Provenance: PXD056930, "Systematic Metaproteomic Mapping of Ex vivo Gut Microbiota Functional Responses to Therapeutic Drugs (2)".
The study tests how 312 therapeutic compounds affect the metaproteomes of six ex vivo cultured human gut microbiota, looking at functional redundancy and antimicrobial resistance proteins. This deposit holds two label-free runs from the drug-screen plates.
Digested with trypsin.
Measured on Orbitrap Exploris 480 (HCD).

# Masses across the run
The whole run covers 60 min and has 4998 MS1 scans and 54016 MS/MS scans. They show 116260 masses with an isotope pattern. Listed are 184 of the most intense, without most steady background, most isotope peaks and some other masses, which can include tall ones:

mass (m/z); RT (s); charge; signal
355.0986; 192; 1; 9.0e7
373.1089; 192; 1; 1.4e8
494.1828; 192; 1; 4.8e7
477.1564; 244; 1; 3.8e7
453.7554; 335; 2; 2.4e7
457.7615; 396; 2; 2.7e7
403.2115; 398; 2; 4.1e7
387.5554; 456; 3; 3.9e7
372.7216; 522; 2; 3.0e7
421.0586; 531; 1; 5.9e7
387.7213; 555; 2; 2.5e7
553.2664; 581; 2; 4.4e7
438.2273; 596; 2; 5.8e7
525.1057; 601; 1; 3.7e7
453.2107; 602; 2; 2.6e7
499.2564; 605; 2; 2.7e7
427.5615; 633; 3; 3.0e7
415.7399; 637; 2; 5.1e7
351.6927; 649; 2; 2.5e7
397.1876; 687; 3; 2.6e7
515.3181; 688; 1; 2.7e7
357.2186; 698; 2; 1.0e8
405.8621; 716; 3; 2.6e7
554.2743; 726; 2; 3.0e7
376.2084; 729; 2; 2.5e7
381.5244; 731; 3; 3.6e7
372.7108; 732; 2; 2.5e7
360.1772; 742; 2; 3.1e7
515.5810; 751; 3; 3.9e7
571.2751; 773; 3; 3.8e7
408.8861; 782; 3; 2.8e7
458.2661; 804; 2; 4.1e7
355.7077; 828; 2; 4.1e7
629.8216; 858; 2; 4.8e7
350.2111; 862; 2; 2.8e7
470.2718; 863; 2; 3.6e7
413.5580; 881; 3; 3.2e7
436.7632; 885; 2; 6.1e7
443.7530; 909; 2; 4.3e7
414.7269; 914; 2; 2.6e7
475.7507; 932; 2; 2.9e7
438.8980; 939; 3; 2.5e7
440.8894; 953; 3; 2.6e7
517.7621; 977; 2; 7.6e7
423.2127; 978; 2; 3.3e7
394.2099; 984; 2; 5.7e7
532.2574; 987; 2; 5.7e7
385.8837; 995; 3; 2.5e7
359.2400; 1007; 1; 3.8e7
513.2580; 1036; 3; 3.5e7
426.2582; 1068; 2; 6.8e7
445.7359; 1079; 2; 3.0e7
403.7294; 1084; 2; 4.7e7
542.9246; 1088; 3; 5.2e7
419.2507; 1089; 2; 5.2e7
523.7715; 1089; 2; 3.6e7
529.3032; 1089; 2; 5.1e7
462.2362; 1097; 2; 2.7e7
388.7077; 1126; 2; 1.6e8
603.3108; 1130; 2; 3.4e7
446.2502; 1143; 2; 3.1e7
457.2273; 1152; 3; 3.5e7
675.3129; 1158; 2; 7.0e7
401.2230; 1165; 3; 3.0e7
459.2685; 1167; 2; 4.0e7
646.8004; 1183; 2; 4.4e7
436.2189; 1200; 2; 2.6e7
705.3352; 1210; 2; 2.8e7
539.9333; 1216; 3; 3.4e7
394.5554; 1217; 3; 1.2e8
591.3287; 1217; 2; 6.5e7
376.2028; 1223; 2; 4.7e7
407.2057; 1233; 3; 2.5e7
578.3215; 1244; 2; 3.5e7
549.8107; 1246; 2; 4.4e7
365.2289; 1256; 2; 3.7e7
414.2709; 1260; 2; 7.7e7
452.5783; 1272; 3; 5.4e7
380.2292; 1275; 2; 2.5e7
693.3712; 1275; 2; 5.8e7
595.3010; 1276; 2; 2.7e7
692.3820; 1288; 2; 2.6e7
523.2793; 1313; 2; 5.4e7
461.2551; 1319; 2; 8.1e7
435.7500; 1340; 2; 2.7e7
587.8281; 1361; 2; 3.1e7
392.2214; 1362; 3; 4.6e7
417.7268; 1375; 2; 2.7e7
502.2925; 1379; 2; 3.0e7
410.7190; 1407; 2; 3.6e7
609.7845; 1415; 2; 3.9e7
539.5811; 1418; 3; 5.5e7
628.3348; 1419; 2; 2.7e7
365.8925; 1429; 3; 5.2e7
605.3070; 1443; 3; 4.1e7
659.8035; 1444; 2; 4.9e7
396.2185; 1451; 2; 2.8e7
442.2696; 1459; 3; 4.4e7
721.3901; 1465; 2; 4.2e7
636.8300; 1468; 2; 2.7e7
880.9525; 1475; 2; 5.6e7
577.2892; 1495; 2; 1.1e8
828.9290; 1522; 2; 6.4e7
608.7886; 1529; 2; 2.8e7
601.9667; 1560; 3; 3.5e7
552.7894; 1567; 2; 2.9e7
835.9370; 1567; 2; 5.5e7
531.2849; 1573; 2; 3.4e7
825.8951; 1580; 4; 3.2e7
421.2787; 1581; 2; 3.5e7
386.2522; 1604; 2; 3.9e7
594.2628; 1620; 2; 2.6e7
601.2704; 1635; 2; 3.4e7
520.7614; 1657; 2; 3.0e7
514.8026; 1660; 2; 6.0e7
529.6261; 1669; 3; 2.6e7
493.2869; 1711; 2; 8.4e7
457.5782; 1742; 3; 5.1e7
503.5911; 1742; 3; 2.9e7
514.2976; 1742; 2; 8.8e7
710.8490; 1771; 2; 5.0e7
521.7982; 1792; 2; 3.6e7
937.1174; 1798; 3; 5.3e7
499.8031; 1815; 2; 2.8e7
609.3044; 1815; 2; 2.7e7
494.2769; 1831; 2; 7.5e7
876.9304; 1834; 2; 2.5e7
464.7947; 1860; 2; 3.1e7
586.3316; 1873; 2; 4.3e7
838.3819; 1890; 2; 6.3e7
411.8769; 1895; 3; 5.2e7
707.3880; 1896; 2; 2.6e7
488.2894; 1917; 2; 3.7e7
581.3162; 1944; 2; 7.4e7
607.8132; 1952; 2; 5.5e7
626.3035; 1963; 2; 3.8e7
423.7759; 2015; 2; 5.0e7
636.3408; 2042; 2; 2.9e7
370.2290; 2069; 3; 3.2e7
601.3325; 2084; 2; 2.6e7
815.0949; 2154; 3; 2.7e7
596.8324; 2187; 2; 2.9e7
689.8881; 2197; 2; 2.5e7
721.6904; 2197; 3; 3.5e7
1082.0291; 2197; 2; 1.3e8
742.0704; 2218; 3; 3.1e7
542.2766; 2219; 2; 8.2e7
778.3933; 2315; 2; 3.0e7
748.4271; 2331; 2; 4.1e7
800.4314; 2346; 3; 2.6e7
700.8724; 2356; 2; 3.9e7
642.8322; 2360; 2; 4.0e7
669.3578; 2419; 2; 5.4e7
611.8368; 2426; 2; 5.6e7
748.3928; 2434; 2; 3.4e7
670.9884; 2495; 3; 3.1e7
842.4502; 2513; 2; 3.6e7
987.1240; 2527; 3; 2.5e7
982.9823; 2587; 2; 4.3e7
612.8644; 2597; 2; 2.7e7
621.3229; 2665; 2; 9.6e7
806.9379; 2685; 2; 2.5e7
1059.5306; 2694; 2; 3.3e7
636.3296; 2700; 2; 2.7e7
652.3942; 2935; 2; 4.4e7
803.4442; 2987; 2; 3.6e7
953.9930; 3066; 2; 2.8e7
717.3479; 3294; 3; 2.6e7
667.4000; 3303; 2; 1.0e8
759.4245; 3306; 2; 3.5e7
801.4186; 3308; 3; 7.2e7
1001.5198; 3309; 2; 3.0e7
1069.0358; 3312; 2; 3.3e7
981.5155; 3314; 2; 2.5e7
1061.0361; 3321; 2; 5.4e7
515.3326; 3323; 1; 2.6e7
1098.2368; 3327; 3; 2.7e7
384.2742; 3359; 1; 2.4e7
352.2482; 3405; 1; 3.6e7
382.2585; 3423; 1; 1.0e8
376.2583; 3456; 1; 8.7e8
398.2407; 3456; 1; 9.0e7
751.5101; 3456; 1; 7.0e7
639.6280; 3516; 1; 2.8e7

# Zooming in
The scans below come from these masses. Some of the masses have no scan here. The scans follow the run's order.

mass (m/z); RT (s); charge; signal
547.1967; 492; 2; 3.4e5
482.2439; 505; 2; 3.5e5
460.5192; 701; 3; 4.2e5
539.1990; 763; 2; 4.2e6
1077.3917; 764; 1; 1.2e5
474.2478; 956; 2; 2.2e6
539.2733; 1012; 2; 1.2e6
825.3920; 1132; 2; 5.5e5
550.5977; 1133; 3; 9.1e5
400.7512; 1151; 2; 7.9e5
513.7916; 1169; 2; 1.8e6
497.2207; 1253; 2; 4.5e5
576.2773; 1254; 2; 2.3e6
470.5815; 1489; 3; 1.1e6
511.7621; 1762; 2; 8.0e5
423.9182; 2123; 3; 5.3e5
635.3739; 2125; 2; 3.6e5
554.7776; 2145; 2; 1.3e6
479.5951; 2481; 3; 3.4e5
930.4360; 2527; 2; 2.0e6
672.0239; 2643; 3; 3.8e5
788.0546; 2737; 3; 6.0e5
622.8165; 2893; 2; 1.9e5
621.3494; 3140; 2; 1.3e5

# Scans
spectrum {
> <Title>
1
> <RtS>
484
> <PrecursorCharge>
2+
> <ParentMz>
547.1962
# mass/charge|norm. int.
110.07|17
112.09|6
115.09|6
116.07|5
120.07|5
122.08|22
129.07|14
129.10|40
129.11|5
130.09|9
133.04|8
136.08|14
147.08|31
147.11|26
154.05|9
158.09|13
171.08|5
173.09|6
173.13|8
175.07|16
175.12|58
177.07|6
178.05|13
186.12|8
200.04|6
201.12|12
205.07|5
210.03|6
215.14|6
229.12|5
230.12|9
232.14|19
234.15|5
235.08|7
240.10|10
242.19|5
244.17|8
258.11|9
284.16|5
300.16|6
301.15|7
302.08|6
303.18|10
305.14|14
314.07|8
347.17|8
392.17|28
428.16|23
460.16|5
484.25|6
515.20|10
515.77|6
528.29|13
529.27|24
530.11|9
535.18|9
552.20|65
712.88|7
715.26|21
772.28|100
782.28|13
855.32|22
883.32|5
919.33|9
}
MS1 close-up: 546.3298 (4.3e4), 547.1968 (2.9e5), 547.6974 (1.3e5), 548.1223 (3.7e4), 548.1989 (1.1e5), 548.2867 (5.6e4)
Sequences that fit: {"SSM[+15.9949]GYC[+57.0215]GC[+57.0215]R": 0.99}
Peak annotations: y1 175.12, y3 392.17, y4 552.20, y5 715.26, y6 772.28, y7 919.33, y7(2+) 460.16, b2 175.07, y1-NH3 158.09, y4-NH3 535.18, y7-CH4SO 855.32, y7-CH4SO(2+) 428.16, b3-CH4SO 258.11, a2 147.08, prec-CH4SO(2+) 515.20, int SM[+15.9949] 235.08, imm(R-NH3) 112.09, imm(R) 129.11, imm(C(cam)) 133.04, imm(Y) 136.08

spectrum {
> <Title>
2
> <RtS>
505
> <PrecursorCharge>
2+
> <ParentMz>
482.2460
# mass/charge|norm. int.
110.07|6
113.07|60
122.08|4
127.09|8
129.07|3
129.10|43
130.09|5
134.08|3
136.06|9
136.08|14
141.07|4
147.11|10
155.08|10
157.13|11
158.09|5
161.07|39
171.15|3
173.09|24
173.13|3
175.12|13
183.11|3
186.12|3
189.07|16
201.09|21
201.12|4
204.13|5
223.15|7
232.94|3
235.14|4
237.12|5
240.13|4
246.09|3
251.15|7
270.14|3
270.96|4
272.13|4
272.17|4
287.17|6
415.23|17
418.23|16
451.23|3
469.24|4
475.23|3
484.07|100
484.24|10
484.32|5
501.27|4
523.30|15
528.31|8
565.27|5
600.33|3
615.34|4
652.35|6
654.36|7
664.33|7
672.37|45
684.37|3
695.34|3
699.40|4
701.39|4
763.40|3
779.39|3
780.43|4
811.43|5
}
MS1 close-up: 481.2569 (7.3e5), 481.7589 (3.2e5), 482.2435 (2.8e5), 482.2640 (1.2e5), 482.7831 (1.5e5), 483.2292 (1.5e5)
Sequences that fit: {"AEVVM[+15.9949]PSSK": 0.90}
Peak annotations: y1 147.11, y4 418.23, y5 565.27, y6 664.33, y7 763.40, b2 201.09, y1-H2O 129.10, y1-NH3 130.09, y5-CH4SO 501.27, y6-CH4SO 600.33, a2 173.09

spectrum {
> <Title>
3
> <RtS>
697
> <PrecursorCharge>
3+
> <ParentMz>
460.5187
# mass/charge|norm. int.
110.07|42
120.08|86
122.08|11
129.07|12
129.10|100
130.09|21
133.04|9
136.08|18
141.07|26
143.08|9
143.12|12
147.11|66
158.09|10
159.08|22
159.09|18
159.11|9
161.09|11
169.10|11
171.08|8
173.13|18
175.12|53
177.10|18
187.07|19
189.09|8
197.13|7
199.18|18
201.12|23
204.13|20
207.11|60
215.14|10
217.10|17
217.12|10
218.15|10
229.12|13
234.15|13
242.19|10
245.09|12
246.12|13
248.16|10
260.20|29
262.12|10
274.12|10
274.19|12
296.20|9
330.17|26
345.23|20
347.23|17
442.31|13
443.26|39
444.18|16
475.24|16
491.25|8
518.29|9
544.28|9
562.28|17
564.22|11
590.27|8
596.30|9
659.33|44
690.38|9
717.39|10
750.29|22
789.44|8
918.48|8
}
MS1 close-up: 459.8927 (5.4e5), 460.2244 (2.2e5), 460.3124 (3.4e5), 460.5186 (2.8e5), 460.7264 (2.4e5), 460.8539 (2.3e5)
Sequences that fit: {"SFEEHC[+57.0215]DHYR": 0.99}
Peak annotations: y1 175.12, y3 475.24, y4 590.27, y5 750.29, y6(2+) 444.18, y1-NH3 158.09, y8-H2O(2+) 564.22, b2-H2O 217.10, a2 207.11, imm(H) 110.07, imm(F) 120.08, imm(C(cam)) 133.04, imm(Y) 136.08

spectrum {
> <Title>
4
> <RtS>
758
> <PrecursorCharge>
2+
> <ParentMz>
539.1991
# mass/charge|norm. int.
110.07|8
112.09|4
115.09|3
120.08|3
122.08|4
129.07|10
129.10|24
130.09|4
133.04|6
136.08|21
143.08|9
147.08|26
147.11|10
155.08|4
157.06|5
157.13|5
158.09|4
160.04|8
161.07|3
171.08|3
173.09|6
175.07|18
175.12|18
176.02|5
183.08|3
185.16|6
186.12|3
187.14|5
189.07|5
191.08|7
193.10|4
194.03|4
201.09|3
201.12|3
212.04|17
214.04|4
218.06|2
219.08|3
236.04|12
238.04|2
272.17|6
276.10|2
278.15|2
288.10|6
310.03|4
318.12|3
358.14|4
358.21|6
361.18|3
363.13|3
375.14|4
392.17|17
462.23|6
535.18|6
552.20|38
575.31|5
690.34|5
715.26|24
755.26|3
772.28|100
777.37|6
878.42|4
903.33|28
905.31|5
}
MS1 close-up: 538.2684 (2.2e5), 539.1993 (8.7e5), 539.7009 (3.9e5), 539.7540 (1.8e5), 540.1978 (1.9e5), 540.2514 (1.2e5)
Compared with scan 1, this peptide measures about 15.99 Da lighter. Shared peaks include scan 1's b2, y1, y3, y4, y5 and y6. Shifted by that mass: that scan's y7 to 903.33.
Sequences that fit: {"SSMGYC[+57.0215]GC[+57.0215]R": 0.99}
Peak annotations: y1 175.12, y3 392.17, y4 552.20, y5 715.26, y6 772.28, y7 903.33, b2 175.07, b4 363.13, y1-NH3 158.09, y2-NH3 318.12, y3-NH3 375.14, y4-NH3 535.18, y6-NH3 755.26, b2-H2O 157.06, b3-H2O 288.10, a2 147.08, int MG-CO 161.07, int MG 189.07, int SM-CO 191.08, int C[+57.0215]G 218.06, int SM 219.08, int SMG 276.10, imm(R-NH3) 112.09, imm(C(cam)) 133.04, imm(Y) 136.08
Probable second peptide in the scan: EATSDLTGER/2 at m/z 539.75, with b2 201.09, y3 361.18, y4 462.23, y5 575.31, y6 690.34, y7 777.37, y8 878.42

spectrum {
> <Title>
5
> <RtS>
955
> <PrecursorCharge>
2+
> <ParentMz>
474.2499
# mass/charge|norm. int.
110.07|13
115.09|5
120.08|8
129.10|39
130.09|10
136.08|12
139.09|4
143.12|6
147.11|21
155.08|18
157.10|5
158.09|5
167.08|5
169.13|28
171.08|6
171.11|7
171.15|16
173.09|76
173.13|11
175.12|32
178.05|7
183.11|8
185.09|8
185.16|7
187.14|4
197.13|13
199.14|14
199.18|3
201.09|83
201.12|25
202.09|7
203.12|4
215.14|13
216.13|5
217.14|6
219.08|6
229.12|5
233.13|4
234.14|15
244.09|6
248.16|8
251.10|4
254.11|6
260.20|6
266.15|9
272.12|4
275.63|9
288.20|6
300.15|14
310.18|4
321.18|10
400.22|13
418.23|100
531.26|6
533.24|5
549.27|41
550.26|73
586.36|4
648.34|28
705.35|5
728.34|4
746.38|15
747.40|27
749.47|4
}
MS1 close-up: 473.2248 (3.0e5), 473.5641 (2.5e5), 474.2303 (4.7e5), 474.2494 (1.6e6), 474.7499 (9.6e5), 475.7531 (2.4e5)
Compared with scan 2, this peptide measures about 15.99 Da lighter. Recurring here: that scan's b2, y1 and y4. Shifted by that mass: that scan's y5 to 549.27, y6 to 648.34, y7 to 747.40.
Sequences that fit: {"AEVVMPSSK": 0.90}
Peak annotations: y1 147.11, y2 234.14, y3 321.18, y4 418.23, y5 549.27, y6 648.34, y7 747.40, b2 201.09, b3 300.15, y1-H2O 129.10, y1-NH3 130.09, y2-H2O 216.13, y4-H2O 400.22, y5-H2O 531.26, a2 173.09, int PS-CO 157.10, int PS-H2O 167.08, int VV-CO 171.15, int PS 185.09, int VV 199.14, int PSS-H2O 254.11, int PSS 272.12

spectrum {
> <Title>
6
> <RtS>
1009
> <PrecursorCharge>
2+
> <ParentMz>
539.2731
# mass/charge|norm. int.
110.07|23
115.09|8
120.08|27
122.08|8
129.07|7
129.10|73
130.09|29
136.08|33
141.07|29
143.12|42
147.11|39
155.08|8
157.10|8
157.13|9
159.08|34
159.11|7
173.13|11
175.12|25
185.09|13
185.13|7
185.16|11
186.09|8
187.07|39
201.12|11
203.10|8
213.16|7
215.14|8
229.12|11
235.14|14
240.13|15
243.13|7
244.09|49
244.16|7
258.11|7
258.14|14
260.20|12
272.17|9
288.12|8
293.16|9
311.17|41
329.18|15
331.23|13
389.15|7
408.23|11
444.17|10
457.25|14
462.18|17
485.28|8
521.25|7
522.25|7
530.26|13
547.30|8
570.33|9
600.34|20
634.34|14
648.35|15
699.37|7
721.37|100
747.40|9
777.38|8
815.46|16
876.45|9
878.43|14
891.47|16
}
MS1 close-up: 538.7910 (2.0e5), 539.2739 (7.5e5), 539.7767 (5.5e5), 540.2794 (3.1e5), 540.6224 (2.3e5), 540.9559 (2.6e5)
Sequences that fit: {"ADGISSTDAIK": 0.99}
Peak annotations: y1 147.11, y2 260.20, y3 331.23, y5 547.30, y6 634.34, y7 721.37, y9 891.47, b2 187.07, b3 244.09, y1-H2O 129.10, y1-NH3 130.09, a2 159.08, int GIS-H2O 240.13, int GIS 258.14, int TDA 288.12

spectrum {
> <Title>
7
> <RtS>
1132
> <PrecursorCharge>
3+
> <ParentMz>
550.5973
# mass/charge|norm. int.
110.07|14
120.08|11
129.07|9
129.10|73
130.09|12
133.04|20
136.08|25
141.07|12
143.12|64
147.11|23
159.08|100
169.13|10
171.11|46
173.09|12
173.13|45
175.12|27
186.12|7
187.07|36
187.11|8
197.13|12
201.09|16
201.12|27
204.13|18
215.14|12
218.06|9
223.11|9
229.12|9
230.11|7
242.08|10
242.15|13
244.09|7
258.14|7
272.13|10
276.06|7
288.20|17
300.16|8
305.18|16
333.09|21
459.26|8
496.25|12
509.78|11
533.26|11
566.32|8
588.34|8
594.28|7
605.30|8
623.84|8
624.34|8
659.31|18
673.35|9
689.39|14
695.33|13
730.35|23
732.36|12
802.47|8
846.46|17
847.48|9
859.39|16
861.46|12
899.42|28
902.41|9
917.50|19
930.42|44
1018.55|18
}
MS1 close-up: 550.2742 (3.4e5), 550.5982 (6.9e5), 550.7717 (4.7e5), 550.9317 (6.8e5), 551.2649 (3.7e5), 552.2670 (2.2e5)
Sequences that fit: {"DAGC[+57.0215]DLTAGQKEVTGK": 0.99}
Peak annotations: y1 147.11, y2 204.13, y3 305.18, y8 846.46, y9 917.50, y9(2+) 459.26, y10 1018.55, y10(2+) 509.78, y11(2+) 566.32, y12(2+) 623.84, y14(2+) 732.36, b2 187.07, b3 244.09, y1-H2O 129.10, y1-NH3 130.09, y2-H2O 186.12, y2-NH3 187.11, y5-H2O(2+) 258.14, a2 159.08, int TAG 230.11, int GC[+57.0215]D 333.09, imm(C(cam)) 133.04, y12(2+) M+1 624.34

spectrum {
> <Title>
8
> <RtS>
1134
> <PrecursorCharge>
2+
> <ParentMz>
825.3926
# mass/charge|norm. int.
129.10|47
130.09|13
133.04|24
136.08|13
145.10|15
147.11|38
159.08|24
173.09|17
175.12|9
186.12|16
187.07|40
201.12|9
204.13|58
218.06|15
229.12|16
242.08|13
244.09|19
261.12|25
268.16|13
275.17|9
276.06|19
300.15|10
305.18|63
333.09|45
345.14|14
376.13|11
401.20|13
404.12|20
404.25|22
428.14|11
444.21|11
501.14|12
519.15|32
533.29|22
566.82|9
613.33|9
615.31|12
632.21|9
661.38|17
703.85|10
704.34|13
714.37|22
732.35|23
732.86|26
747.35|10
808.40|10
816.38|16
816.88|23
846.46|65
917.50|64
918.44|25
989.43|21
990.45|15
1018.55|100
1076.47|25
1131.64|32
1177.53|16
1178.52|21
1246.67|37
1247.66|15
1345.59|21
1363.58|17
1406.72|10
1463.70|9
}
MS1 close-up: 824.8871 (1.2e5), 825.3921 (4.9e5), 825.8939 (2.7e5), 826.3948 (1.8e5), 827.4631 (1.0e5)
Same neutral mass as scan 7, at another charge and at about the same time. Recurring here: scan 7's b3, y1, y2, y3, y8, y9, y10 and y14(2+).
Sequences that fit: {"DAGC[+57.0215]DLTAGQKEVTGK": 0.99}
Peak annotations: y1 147.11, y2 204.13, y3 305.18, y4 404.25, y5 533.29, y6 661.38, y8 846.46, y9 917.50, y10 1018.55, y11 1131.64, y12 1246.67, y13(2+) 703.85, y14 1463.70, y14(2+) 732.35, b2 187.07, b3 244.09, b4 404.12, b5 519.15, b13 1345.59, y1-H2O 129.10, y1-NH3 130.09, y2-H2O 186.12, b5-H2O 501.14, a2 159.08, a4 376.13, prec-H2O(2+) 816.38, prec-NH3(2+) 816.88, int TA-CO 145.10, int TA 173.09, int VT 201.12, int GC[+57.0215] 218.06, int DL 229.12, int C[+57.0215]D 276.06, int GC[+57.0215]D 333.09, int DLTA 401.20, imm(C(cam)) 133.04, y14(2+) M+1 732.86

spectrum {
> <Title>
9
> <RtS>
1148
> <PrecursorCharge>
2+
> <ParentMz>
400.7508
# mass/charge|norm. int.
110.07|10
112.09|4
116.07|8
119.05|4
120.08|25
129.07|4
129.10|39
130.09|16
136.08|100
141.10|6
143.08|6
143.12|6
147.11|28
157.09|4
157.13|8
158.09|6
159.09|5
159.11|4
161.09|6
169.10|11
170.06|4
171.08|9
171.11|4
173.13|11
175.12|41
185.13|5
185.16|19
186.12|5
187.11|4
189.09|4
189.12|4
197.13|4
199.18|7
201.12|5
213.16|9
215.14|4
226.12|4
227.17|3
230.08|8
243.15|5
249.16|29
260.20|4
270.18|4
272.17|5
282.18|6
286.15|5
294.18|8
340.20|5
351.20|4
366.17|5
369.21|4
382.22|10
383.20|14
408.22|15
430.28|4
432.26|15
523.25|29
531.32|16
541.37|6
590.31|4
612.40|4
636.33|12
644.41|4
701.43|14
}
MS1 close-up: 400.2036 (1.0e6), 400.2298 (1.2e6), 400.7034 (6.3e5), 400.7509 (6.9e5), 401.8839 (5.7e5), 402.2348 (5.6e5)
Sequences that fit: {"VGIVAVSR": 0.70}
Peak annotations: y1 175.12, y4 432.26, y5 531.32, y6 644.41, y7 701.43, b2 157.09, b3 270.18, y1-NH3 158.09, a2 129.10, imm(R-NH3) 112.09

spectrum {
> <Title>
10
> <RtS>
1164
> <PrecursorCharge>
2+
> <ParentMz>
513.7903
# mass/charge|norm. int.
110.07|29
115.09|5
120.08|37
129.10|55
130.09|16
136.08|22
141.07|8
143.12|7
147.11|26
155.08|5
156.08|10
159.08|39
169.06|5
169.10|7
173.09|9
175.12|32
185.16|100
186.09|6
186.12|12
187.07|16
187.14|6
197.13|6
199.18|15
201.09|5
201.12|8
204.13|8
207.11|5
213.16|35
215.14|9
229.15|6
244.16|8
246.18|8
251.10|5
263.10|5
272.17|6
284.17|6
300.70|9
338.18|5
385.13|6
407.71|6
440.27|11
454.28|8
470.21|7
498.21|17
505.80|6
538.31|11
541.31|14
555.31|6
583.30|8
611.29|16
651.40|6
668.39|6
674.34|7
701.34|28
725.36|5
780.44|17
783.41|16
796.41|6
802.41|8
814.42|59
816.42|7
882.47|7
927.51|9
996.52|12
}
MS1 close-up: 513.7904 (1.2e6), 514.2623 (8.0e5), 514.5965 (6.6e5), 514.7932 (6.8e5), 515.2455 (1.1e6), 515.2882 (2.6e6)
Sequences that fit: {"VILC[+57.0215]SHLGK": 0.99}
Peak annotations: y1 147.11, y2 204.13, y4 454.28, y5 541.31, y6 701.34, y7 814.42, y7(2+) 407.71, y8 927.51, b2 213.16, y1-H2O 129.10, y1-NH3 130.09, y2-H2O 186.12, y7-H2O 796.41, a2 185.16, int SHL 338.18, int C[+57.0215]SH 385.13, int LC[+57.0215]SH 498.21, imm(H) 110.07

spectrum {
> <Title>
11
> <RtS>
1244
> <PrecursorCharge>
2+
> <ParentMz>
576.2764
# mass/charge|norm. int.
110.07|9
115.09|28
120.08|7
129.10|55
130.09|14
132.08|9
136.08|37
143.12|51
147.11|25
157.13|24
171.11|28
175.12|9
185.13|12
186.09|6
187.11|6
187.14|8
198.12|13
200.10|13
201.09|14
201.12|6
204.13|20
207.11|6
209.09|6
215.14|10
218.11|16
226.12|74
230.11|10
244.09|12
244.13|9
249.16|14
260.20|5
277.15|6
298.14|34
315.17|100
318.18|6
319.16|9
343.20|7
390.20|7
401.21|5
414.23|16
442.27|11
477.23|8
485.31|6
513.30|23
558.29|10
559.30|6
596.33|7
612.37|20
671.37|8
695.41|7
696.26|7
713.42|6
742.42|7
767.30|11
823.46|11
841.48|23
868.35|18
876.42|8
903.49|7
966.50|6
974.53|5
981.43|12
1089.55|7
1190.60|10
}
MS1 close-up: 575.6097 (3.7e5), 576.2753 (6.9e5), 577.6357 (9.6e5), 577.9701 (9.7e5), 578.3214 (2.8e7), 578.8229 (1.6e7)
Sequences that fit: {"AVLTAC[+57.0215]EEMK": 0.99}
Peak annotations: y1 147.11, y5 696.26, y6 767.30, y7 868.35, y8 981.43, b2 171.11, y1-H2O 129.10, y1-NH3 130.09, a2 143.12

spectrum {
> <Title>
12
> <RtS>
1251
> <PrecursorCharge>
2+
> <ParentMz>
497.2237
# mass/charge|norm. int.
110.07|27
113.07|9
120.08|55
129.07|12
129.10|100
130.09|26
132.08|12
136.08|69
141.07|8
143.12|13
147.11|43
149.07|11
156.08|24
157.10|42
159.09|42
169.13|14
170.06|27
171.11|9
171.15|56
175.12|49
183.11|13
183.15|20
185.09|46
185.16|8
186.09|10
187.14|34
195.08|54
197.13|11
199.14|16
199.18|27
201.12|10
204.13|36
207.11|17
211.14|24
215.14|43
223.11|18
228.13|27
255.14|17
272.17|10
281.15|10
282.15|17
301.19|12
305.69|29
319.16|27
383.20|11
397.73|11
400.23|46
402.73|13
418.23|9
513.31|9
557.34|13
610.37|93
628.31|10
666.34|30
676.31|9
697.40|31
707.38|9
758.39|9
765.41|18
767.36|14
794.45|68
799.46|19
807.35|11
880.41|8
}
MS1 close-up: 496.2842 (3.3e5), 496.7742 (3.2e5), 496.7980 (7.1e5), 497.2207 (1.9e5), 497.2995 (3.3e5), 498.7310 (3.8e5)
Sequences that fit: {"WMEEVN[+0.9840]GK": 0.90}
Peak annotations: y1 147.11, y2 204.13, y3 319.16, y4 418.23, y6 676.31, y7 807.35, y1-H2O 129.10, y1-NH3 130.09, imm(W) 159.09

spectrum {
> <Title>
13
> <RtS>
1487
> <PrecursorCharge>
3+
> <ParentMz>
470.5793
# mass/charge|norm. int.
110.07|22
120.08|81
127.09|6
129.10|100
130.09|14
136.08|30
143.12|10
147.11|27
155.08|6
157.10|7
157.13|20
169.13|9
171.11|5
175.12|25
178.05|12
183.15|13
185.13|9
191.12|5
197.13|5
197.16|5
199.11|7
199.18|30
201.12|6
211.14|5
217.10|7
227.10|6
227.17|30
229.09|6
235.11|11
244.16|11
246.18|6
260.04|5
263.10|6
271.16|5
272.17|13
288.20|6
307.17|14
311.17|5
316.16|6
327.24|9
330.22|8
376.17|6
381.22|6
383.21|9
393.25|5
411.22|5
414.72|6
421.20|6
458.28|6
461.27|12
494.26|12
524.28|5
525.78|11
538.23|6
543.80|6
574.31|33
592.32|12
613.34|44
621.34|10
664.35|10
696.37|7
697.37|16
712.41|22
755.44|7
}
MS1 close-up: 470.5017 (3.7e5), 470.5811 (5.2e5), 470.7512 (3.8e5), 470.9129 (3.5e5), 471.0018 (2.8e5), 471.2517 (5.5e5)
Sequences that fit: {"KFLENNPWHPK": 0.55, "ATLEAHRHAFEK": 0.10}
Peak annotations, taking the likeliest candidate: y1 147.11, y2 244.16, y3 381.22, y3(2+) 191.12, y5 664.35, y1-H2O 129.10, y1-NH3 130.09, int PWH 421.20, imm(H) 110.07, imm(F) 120.08
Probable second peptide in the scan: KVVMTGPSKDNTPMFVK/4 at m/z 470.50, with y2 246.18, b3 327.24, y3 393.25, b4 458.28, y4 524.28, y5 621.34

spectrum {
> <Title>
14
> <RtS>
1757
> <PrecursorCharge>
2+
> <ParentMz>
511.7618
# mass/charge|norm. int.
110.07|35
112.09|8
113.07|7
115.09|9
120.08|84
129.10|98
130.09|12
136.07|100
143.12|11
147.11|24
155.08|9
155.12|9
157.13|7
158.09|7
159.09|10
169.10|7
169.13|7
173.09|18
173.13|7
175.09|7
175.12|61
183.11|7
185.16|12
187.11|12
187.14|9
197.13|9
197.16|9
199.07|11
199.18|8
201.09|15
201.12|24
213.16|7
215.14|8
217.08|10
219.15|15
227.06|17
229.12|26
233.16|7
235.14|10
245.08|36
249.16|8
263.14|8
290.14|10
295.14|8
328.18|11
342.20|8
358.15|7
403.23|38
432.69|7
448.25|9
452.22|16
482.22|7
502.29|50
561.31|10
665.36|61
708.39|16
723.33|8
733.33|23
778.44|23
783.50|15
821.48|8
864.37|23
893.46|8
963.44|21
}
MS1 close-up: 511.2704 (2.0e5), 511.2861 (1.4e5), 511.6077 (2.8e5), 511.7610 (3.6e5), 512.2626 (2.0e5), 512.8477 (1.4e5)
Sequences that fit: {"EDIYVLDR": 0.99}
Peak annotations: y1 175.12, y2 290.14, y3 403.23, y4 502.29, y5 665.36, y6 778.44, y7 893.46, b2 245.08, b3 358.15, y1-NH3 158.09, b2-H2O 227.06, a2 217.08, int VLD 328.18, imm(R-NH3) 112.09, imm(Y) 136.07

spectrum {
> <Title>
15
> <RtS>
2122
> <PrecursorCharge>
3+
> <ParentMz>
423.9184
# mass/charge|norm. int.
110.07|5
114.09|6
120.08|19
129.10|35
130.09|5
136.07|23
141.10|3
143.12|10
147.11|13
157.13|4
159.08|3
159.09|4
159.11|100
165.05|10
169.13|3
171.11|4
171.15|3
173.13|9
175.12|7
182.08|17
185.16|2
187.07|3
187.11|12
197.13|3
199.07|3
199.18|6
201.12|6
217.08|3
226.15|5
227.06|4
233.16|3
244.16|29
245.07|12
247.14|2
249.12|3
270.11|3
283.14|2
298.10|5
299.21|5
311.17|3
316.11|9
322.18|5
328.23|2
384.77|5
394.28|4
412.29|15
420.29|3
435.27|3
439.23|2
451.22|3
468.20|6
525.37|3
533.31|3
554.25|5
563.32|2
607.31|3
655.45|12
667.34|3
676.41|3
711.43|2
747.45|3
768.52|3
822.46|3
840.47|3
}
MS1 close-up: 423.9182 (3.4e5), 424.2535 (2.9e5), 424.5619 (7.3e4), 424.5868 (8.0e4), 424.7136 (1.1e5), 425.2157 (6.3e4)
Sequences that fit: {"SVEDALGIKIPK": 0.99}
Peak annotations: y1 147.11, y2 244.16, y6 655.45, y6(2+) 328.23, y7 768.52, y7(2+) 384.77, y8(2+) 420.29, b2 187.11, y1-H2O 129.10, y1-NH3 130.09, y2-H2O 226.15, y10-H2O(2+) 533.31, a2 159.11, int EDA-H2O 298.10, int GIK 299.21, int EDA 316.11, int LGIK 412.29

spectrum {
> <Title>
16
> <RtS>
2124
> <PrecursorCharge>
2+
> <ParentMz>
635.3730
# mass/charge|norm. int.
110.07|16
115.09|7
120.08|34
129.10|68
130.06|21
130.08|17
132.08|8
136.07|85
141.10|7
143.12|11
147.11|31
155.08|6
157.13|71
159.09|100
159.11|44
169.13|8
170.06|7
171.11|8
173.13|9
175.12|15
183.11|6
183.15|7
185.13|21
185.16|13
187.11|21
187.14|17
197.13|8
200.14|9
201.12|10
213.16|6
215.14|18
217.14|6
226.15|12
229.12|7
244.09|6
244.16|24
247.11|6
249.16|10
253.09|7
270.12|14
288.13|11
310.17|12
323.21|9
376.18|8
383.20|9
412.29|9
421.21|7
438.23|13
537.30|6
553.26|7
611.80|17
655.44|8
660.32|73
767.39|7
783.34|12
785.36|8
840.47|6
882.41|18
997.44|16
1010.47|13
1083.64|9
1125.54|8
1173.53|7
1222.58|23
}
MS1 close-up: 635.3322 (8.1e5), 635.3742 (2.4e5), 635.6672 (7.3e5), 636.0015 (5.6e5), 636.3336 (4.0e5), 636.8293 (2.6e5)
The same neutral mass as scan 15, at another charge and at about the same time. Recurring here: scan 15's b2, y1, y2 and y6.
Sequences that fit: {"SVEDALGIKIPK": 0.90}
Peak annotations: y1 147.11, y2 244.16, y6 655.44, y10 1083.64, b2 187.11, y1-H2O 129.10, y1-NH3 130.08, y2-H2O 226.15, b8-H2O 767.39, a2 159.11
Probable second peptide in the scan: ALWTLPPKDVTEDQYK/3 at m/z 635.33, with b2 185.13, y2 310.17, y3 438.23, y4 553.26, y6 783.34, y7 882.41, y8 997.44, y9 1125.54, y10 1222.58

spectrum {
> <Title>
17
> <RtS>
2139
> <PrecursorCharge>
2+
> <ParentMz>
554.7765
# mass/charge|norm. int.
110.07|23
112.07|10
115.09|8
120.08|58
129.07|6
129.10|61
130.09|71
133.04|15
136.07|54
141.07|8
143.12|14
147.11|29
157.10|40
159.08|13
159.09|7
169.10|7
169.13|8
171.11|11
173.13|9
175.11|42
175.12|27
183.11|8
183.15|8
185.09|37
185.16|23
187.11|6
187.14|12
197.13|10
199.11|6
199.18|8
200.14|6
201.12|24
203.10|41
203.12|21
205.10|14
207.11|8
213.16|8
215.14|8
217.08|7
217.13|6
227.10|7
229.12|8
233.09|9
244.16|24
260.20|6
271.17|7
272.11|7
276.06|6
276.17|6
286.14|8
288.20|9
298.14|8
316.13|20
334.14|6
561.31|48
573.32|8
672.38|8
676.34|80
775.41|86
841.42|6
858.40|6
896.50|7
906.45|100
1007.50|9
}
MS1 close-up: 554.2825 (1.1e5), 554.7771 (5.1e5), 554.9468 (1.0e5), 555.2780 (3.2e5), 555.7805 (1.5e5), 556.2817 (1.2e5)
Sequences that fit: {"TTMVDC[+57.0215]LLR": 0.99}
Peak annotations: y1 175.12, y2 288.20, y4 561.31, y5 676.34, y6 775.41, y7 906.45, y8 1007.50, b2 203.10, b3 334.14, y2-NH3 271.17, b2-H2O 185.09, b3-H2O 316.13, a2 175.11, int TM-CO 205.10, int TM 233.09, int DC[+57.0215] 276.06, imm(C(cam)) 133.04

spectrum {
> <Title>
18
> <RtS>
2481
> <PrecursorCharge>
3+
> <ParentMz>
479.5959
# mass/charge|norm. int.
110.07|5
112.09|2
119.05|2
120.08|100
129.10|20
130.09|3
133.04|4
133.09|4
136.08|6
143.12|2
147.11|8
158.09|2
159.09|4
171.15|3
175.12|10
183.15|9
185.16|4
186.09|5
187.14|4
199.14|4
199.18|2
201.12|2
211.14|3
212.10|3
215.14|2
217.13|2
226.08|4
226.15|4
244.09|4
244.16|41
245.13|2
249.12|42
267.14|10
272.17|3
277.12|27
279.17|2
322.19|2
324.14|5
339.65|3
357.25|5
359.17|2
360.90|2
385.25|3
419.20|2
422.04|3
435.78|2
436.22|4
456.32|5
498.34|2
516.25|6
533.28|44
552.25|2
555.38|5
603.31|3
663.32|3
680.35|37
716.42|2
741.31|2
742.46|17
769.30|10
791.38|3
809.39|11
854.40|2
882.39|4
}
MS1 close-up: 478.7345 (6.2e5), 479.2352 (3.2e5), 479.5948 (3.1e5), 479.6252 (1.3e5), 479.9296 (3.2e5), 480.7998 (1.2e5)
Sequences that fit: {"WHLDC[+57.0215]GLVVIPK": 0.99}
Peak annotations: y1 147.11, y2 244.16, y3 357.25, y4 456.32, y5 555.38, b2 324.14, b4 552.25, b6 769.30, b7 882.39, y1-H2O 129.10, y1-NH3 130.09, y2-H2O 226.15, a6 741.31, imm(H) 110.07, imm(C(cam)) 133.04, imm(W) 159.09

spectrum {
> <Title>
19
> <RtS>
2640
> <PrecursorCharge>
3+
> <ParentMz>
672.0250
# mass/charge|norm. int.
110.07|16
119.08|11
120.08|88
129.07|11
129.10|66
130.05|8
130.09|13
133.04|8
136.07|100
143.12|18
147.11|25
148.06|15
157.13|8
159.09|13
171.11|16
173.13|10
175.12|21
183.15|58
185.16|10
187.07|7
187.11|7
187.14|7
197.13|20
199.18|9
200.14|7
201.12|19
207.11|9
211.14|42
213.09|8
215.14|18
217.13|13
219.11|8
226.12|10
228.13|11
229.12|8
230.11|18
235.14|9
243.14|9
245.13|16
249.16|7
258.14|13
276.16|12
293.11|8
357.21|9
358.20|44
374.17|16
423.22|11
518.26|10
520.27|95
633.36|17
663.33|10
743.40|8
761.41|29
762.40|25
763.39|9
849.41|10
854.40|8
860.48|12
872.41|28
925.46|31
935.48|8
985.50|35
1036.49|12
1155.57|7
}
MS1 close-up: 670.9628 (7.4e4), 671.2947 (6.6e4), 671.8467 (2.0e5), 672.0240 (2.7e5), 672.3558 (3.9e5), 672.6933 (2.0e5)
Sequences that fit: {"IKDVSFAVTQYEIPFEK": 0.99}
Peak annotations: y1 147.11, y2 276.16, y3 423.22, y4 520.27, y5 633.36, y6 762.40, y7 925.46, b3 357.21, b7 761.41, b8 860.48, y1-H2O 129.10, y1-NH3 130.09, y2-H2O 258.14, y8-NH3 1036.49, y8-H2O(2+) 518.26, b7-H2O 743.40, int AV-CO 143.12, int AV 171.11, int VT-CO 173.13, int IP-CO 183.15, int VS 187.11, int VT 201.12, int IP 211.14, int PF-CO 217.13, int FA 219.11, int TQ 230.11, int PF 245.13, int YE 293.11, int PFE 374.17, imm(F) 120.08, imm(Y) 136.07

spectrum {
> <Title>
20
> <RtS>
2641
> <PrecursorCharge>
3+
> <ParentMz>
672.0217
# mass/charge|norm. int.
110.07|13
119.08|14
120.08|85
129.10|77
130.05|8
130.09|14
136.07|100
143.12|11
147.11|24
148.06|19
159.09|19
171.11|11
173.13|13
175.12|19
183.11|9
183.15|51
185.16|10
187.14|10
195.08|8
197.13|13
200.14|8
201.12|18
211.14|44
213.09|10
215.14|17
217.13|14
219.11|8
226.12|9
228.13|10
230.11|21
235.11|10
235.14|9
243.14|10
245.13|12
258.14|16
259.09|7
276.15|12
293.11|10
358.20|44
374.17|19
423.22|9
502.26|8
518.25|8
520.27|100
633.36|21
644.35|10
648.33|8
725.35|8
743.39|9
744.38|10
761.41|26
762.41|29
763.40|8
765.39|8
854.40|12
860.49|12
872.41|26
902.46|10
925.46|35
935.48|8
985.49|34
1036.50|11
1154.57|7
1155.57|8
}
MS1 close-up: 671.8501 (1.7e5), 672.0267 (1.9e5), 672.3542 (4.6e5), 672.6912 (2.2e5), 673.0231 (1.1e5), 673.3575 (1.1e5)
Same precursor as scan 19 and at about the same time. Recurring here: that scan's b8, y1, y2, y3, y4, y5, y6 and y7.
Sequences that fit: {"IKDVSFAVTQYEIPFEK": 0.99}
Peak annotations: y1 147.11, y2 276.15, y3 423.22, y4 520.27, y5 633.36, y6 762.41, y7 925.46, y9 1154.57, b7 761.41, b8 860.49, y1-H2O 129.10, y1-NH3 130.09, y2-H2O 258.14, y4-H2O 502.26, y8-NH3 1036.50, y8-H2O(2+) 518.25, b7-NH3 744.38, int AV-CO 143.12, int AV 171.11, int VT-CO 173.13, int VT-H2O 183.11, int IP-CO 183.15, int VT 201.12, int IP 211.14, int PF-CO 217.13, int FA 219.11, int TQ 230.11, int SF 235.11, int PF 245.13, int YE 293.11, int PFE 374.17, imm(F) 120.08, imm(Y) 136.07, y9 M+1 1155.57

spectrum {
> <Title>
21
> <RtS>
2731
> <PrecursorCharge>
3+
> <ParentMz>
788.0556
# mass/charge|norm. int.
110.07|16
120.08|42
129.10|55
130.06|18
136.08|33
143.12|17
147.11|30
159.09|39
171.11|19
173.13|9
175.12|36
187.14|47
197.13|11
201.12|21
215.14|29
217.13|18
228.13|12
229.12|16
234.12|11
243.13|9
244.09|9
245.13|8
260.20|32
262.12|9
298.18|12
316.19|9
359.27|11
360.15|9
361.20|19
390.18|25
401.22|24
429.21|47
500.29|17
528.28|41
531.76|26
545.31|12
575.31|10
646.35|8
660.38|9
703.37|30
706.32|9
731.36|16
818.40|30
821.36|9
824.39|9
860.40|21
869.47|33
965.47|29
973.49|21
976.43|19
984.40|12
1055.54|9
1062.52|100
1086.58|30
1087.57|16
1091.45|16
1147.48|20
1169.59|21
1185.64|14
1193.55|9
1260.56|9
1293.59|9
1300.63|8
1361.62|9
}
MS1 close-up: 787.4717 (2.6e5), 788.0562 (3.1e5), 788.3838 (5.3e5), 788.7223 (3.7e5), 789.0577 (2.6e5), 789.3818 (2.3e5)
Sequences that fit: {"KVVEVAGADWNMPFDGATLADR": 0.90}
Peak annotations: y1 175.12, y5 575.31, y6 646.35, y7 703.37, y8 818.40, y9 965.47, y10 1062.52, y10(2+) 531.76, y11 1193.55, b9 869.47, b10(2+) 528.28, b11 1169.59, b12 1300.63, int VAG 228.13, int GAD 244.09, int PFD 360.15, imm(F) 120.08, imm(W) 159.09
Probable second peptide in the scan: NFQVLIEADGLAER/2 at m/z 787.91, with b2 262.12, b3 390.18, y5 545.31, y8 860.40, y9 973.49, y10 1086.58, y11 1185.64

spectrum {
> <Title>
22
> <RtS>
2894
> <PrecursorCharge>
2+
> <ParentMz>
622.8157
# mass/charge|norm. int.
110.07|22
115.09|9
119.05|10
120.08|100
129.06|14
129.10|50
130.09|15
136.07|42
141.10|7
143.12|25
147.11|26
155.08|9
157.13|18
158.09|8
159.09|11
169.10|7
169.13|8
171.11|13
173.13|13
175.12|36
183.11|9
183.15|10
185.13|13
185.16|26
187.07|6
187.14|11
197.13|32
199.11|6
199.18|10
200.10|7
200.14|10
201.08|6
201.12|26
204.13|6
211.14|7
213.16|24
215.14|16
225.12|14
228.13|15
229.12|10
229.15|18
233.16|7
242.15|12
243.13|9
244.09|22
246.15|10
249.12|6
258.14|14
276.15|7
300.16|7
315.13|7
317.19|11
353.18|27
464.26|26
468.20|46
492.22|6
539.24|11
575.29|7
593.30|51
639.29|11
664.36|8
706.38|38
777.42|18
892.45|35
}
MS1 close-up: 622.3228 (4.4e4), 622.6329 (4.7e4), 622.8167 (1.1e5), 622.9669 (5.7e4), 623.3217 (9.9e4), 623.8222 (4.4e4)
Sequences that fit: {"[-17.0265]-QIQDALEFAAR": 0.99}
Peak annotations: y1 175.12, y2 246.15, y3 317.19, y4 464.26, y5 593.30, y6 706.38, y7 777.42, y8 892.45, b2 225.12, b3 353.18, b4 468.20, b5 539.24, y1-NH3 158.09, y5-H2O 575.29, a2 197.13, int AL-CO 157.13, int AL 185.13, int DA 187.07, int LE-CO 215.14, int IQ 242.15, int LE 243.13, int QD 244.09, int QDA 315.13, imm(F) 120.08

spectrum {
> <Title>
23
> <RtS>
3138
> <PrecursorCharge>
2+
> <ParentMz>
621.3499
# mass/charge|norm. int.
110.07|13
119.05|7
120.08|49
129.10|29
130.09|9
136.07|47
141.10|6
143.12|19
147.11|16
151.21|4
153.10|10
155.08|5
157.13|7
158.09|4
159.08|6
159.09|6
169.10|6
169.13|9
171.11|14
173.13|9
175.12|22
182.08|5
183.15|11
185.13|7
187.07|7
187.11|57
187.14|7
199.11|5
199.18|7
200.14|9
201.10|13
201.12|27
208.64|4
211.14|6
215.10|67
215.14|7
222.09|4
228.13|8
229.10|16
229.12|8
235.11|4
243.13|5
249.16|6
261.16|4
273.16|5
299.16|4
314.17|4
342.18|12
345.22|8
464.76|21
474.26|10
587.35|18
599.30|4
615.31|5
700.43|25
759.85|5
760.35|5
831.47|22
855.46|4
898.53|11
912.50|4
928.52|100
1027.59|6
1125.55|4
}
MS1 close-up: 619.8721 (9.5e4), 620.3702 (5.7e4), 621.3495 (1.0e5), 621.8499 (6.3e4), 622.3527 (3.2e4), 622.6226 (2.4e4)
Sequences that fit: {"DVVPMLLEGLR": 0.99}
Peak annotations: y1 175.12, y3 345.22, y4 474.26, y5 587.35, y6 700.43, y7 831.47, y8 928.52, y8(2+) 464.76, y9 1027.59, b2 215.10, b3 314.17, y1-NH3 158.09, a2 187.11, int GL-CO 143.12, int EG-CO 159.08, int GL 171.11, int EG 187.07, int PM-CO 201.10, int LE-CO 215.14, int PM 229.10, int LE 243.13, int PML 342.18

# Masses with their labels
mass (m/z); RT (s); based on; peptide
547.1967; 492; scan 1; SSM[+15.9949]GYC[+57.0215]GC[+57.0215]R
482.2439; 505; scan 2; AEVVM[+15.9949]PSSK
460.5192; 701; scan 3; SFEEHC[+57.0215]DHYR
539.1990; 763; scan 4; SSMGYC[+57.0215]GC[+57.0215]R
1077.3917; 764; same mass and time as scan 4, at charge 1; SSMGYC[+57.0215]GC[+57.0215]R
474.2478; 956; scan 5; AEVVMPSSK
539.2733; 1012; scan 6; ADGISSTDAIK
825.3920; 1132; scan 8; DAGC[+57.0215]DLTAGQKEVTGK
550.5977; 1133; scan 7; DAGC[+57.0215]DLTAGQKEVTGK
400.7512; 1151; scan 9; VGIVAVSR (uncertain)
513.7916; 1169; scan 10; VILC[+57.0215]SHLGK
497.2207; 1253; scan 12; WMEEVN[+0.9840]GK
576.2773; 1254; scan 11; AVLTAC[+57.0215]EEMK
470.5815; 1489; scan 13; KFLENNPWHPK (uncertain)
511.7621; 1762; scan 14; EDIYVLDR
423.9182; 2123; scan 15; SVEDALGIKIPK
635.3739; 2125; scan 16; SVEDALGIKIPK
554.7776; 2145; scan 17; TTMVDC[+57.0215]LLR
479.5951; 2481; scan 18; WHLDC[+57.0215]GLVVIPK
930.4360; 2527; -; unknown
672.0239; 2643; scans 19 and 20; IKDVSFAVTQYEIPFEK
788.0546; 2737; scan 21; KVVEVAGADWNMPFDGATLADR
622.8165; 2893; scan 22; [-17.0265]-QIQDALEFAAR
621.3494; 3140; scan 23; DVVPMLLEGLR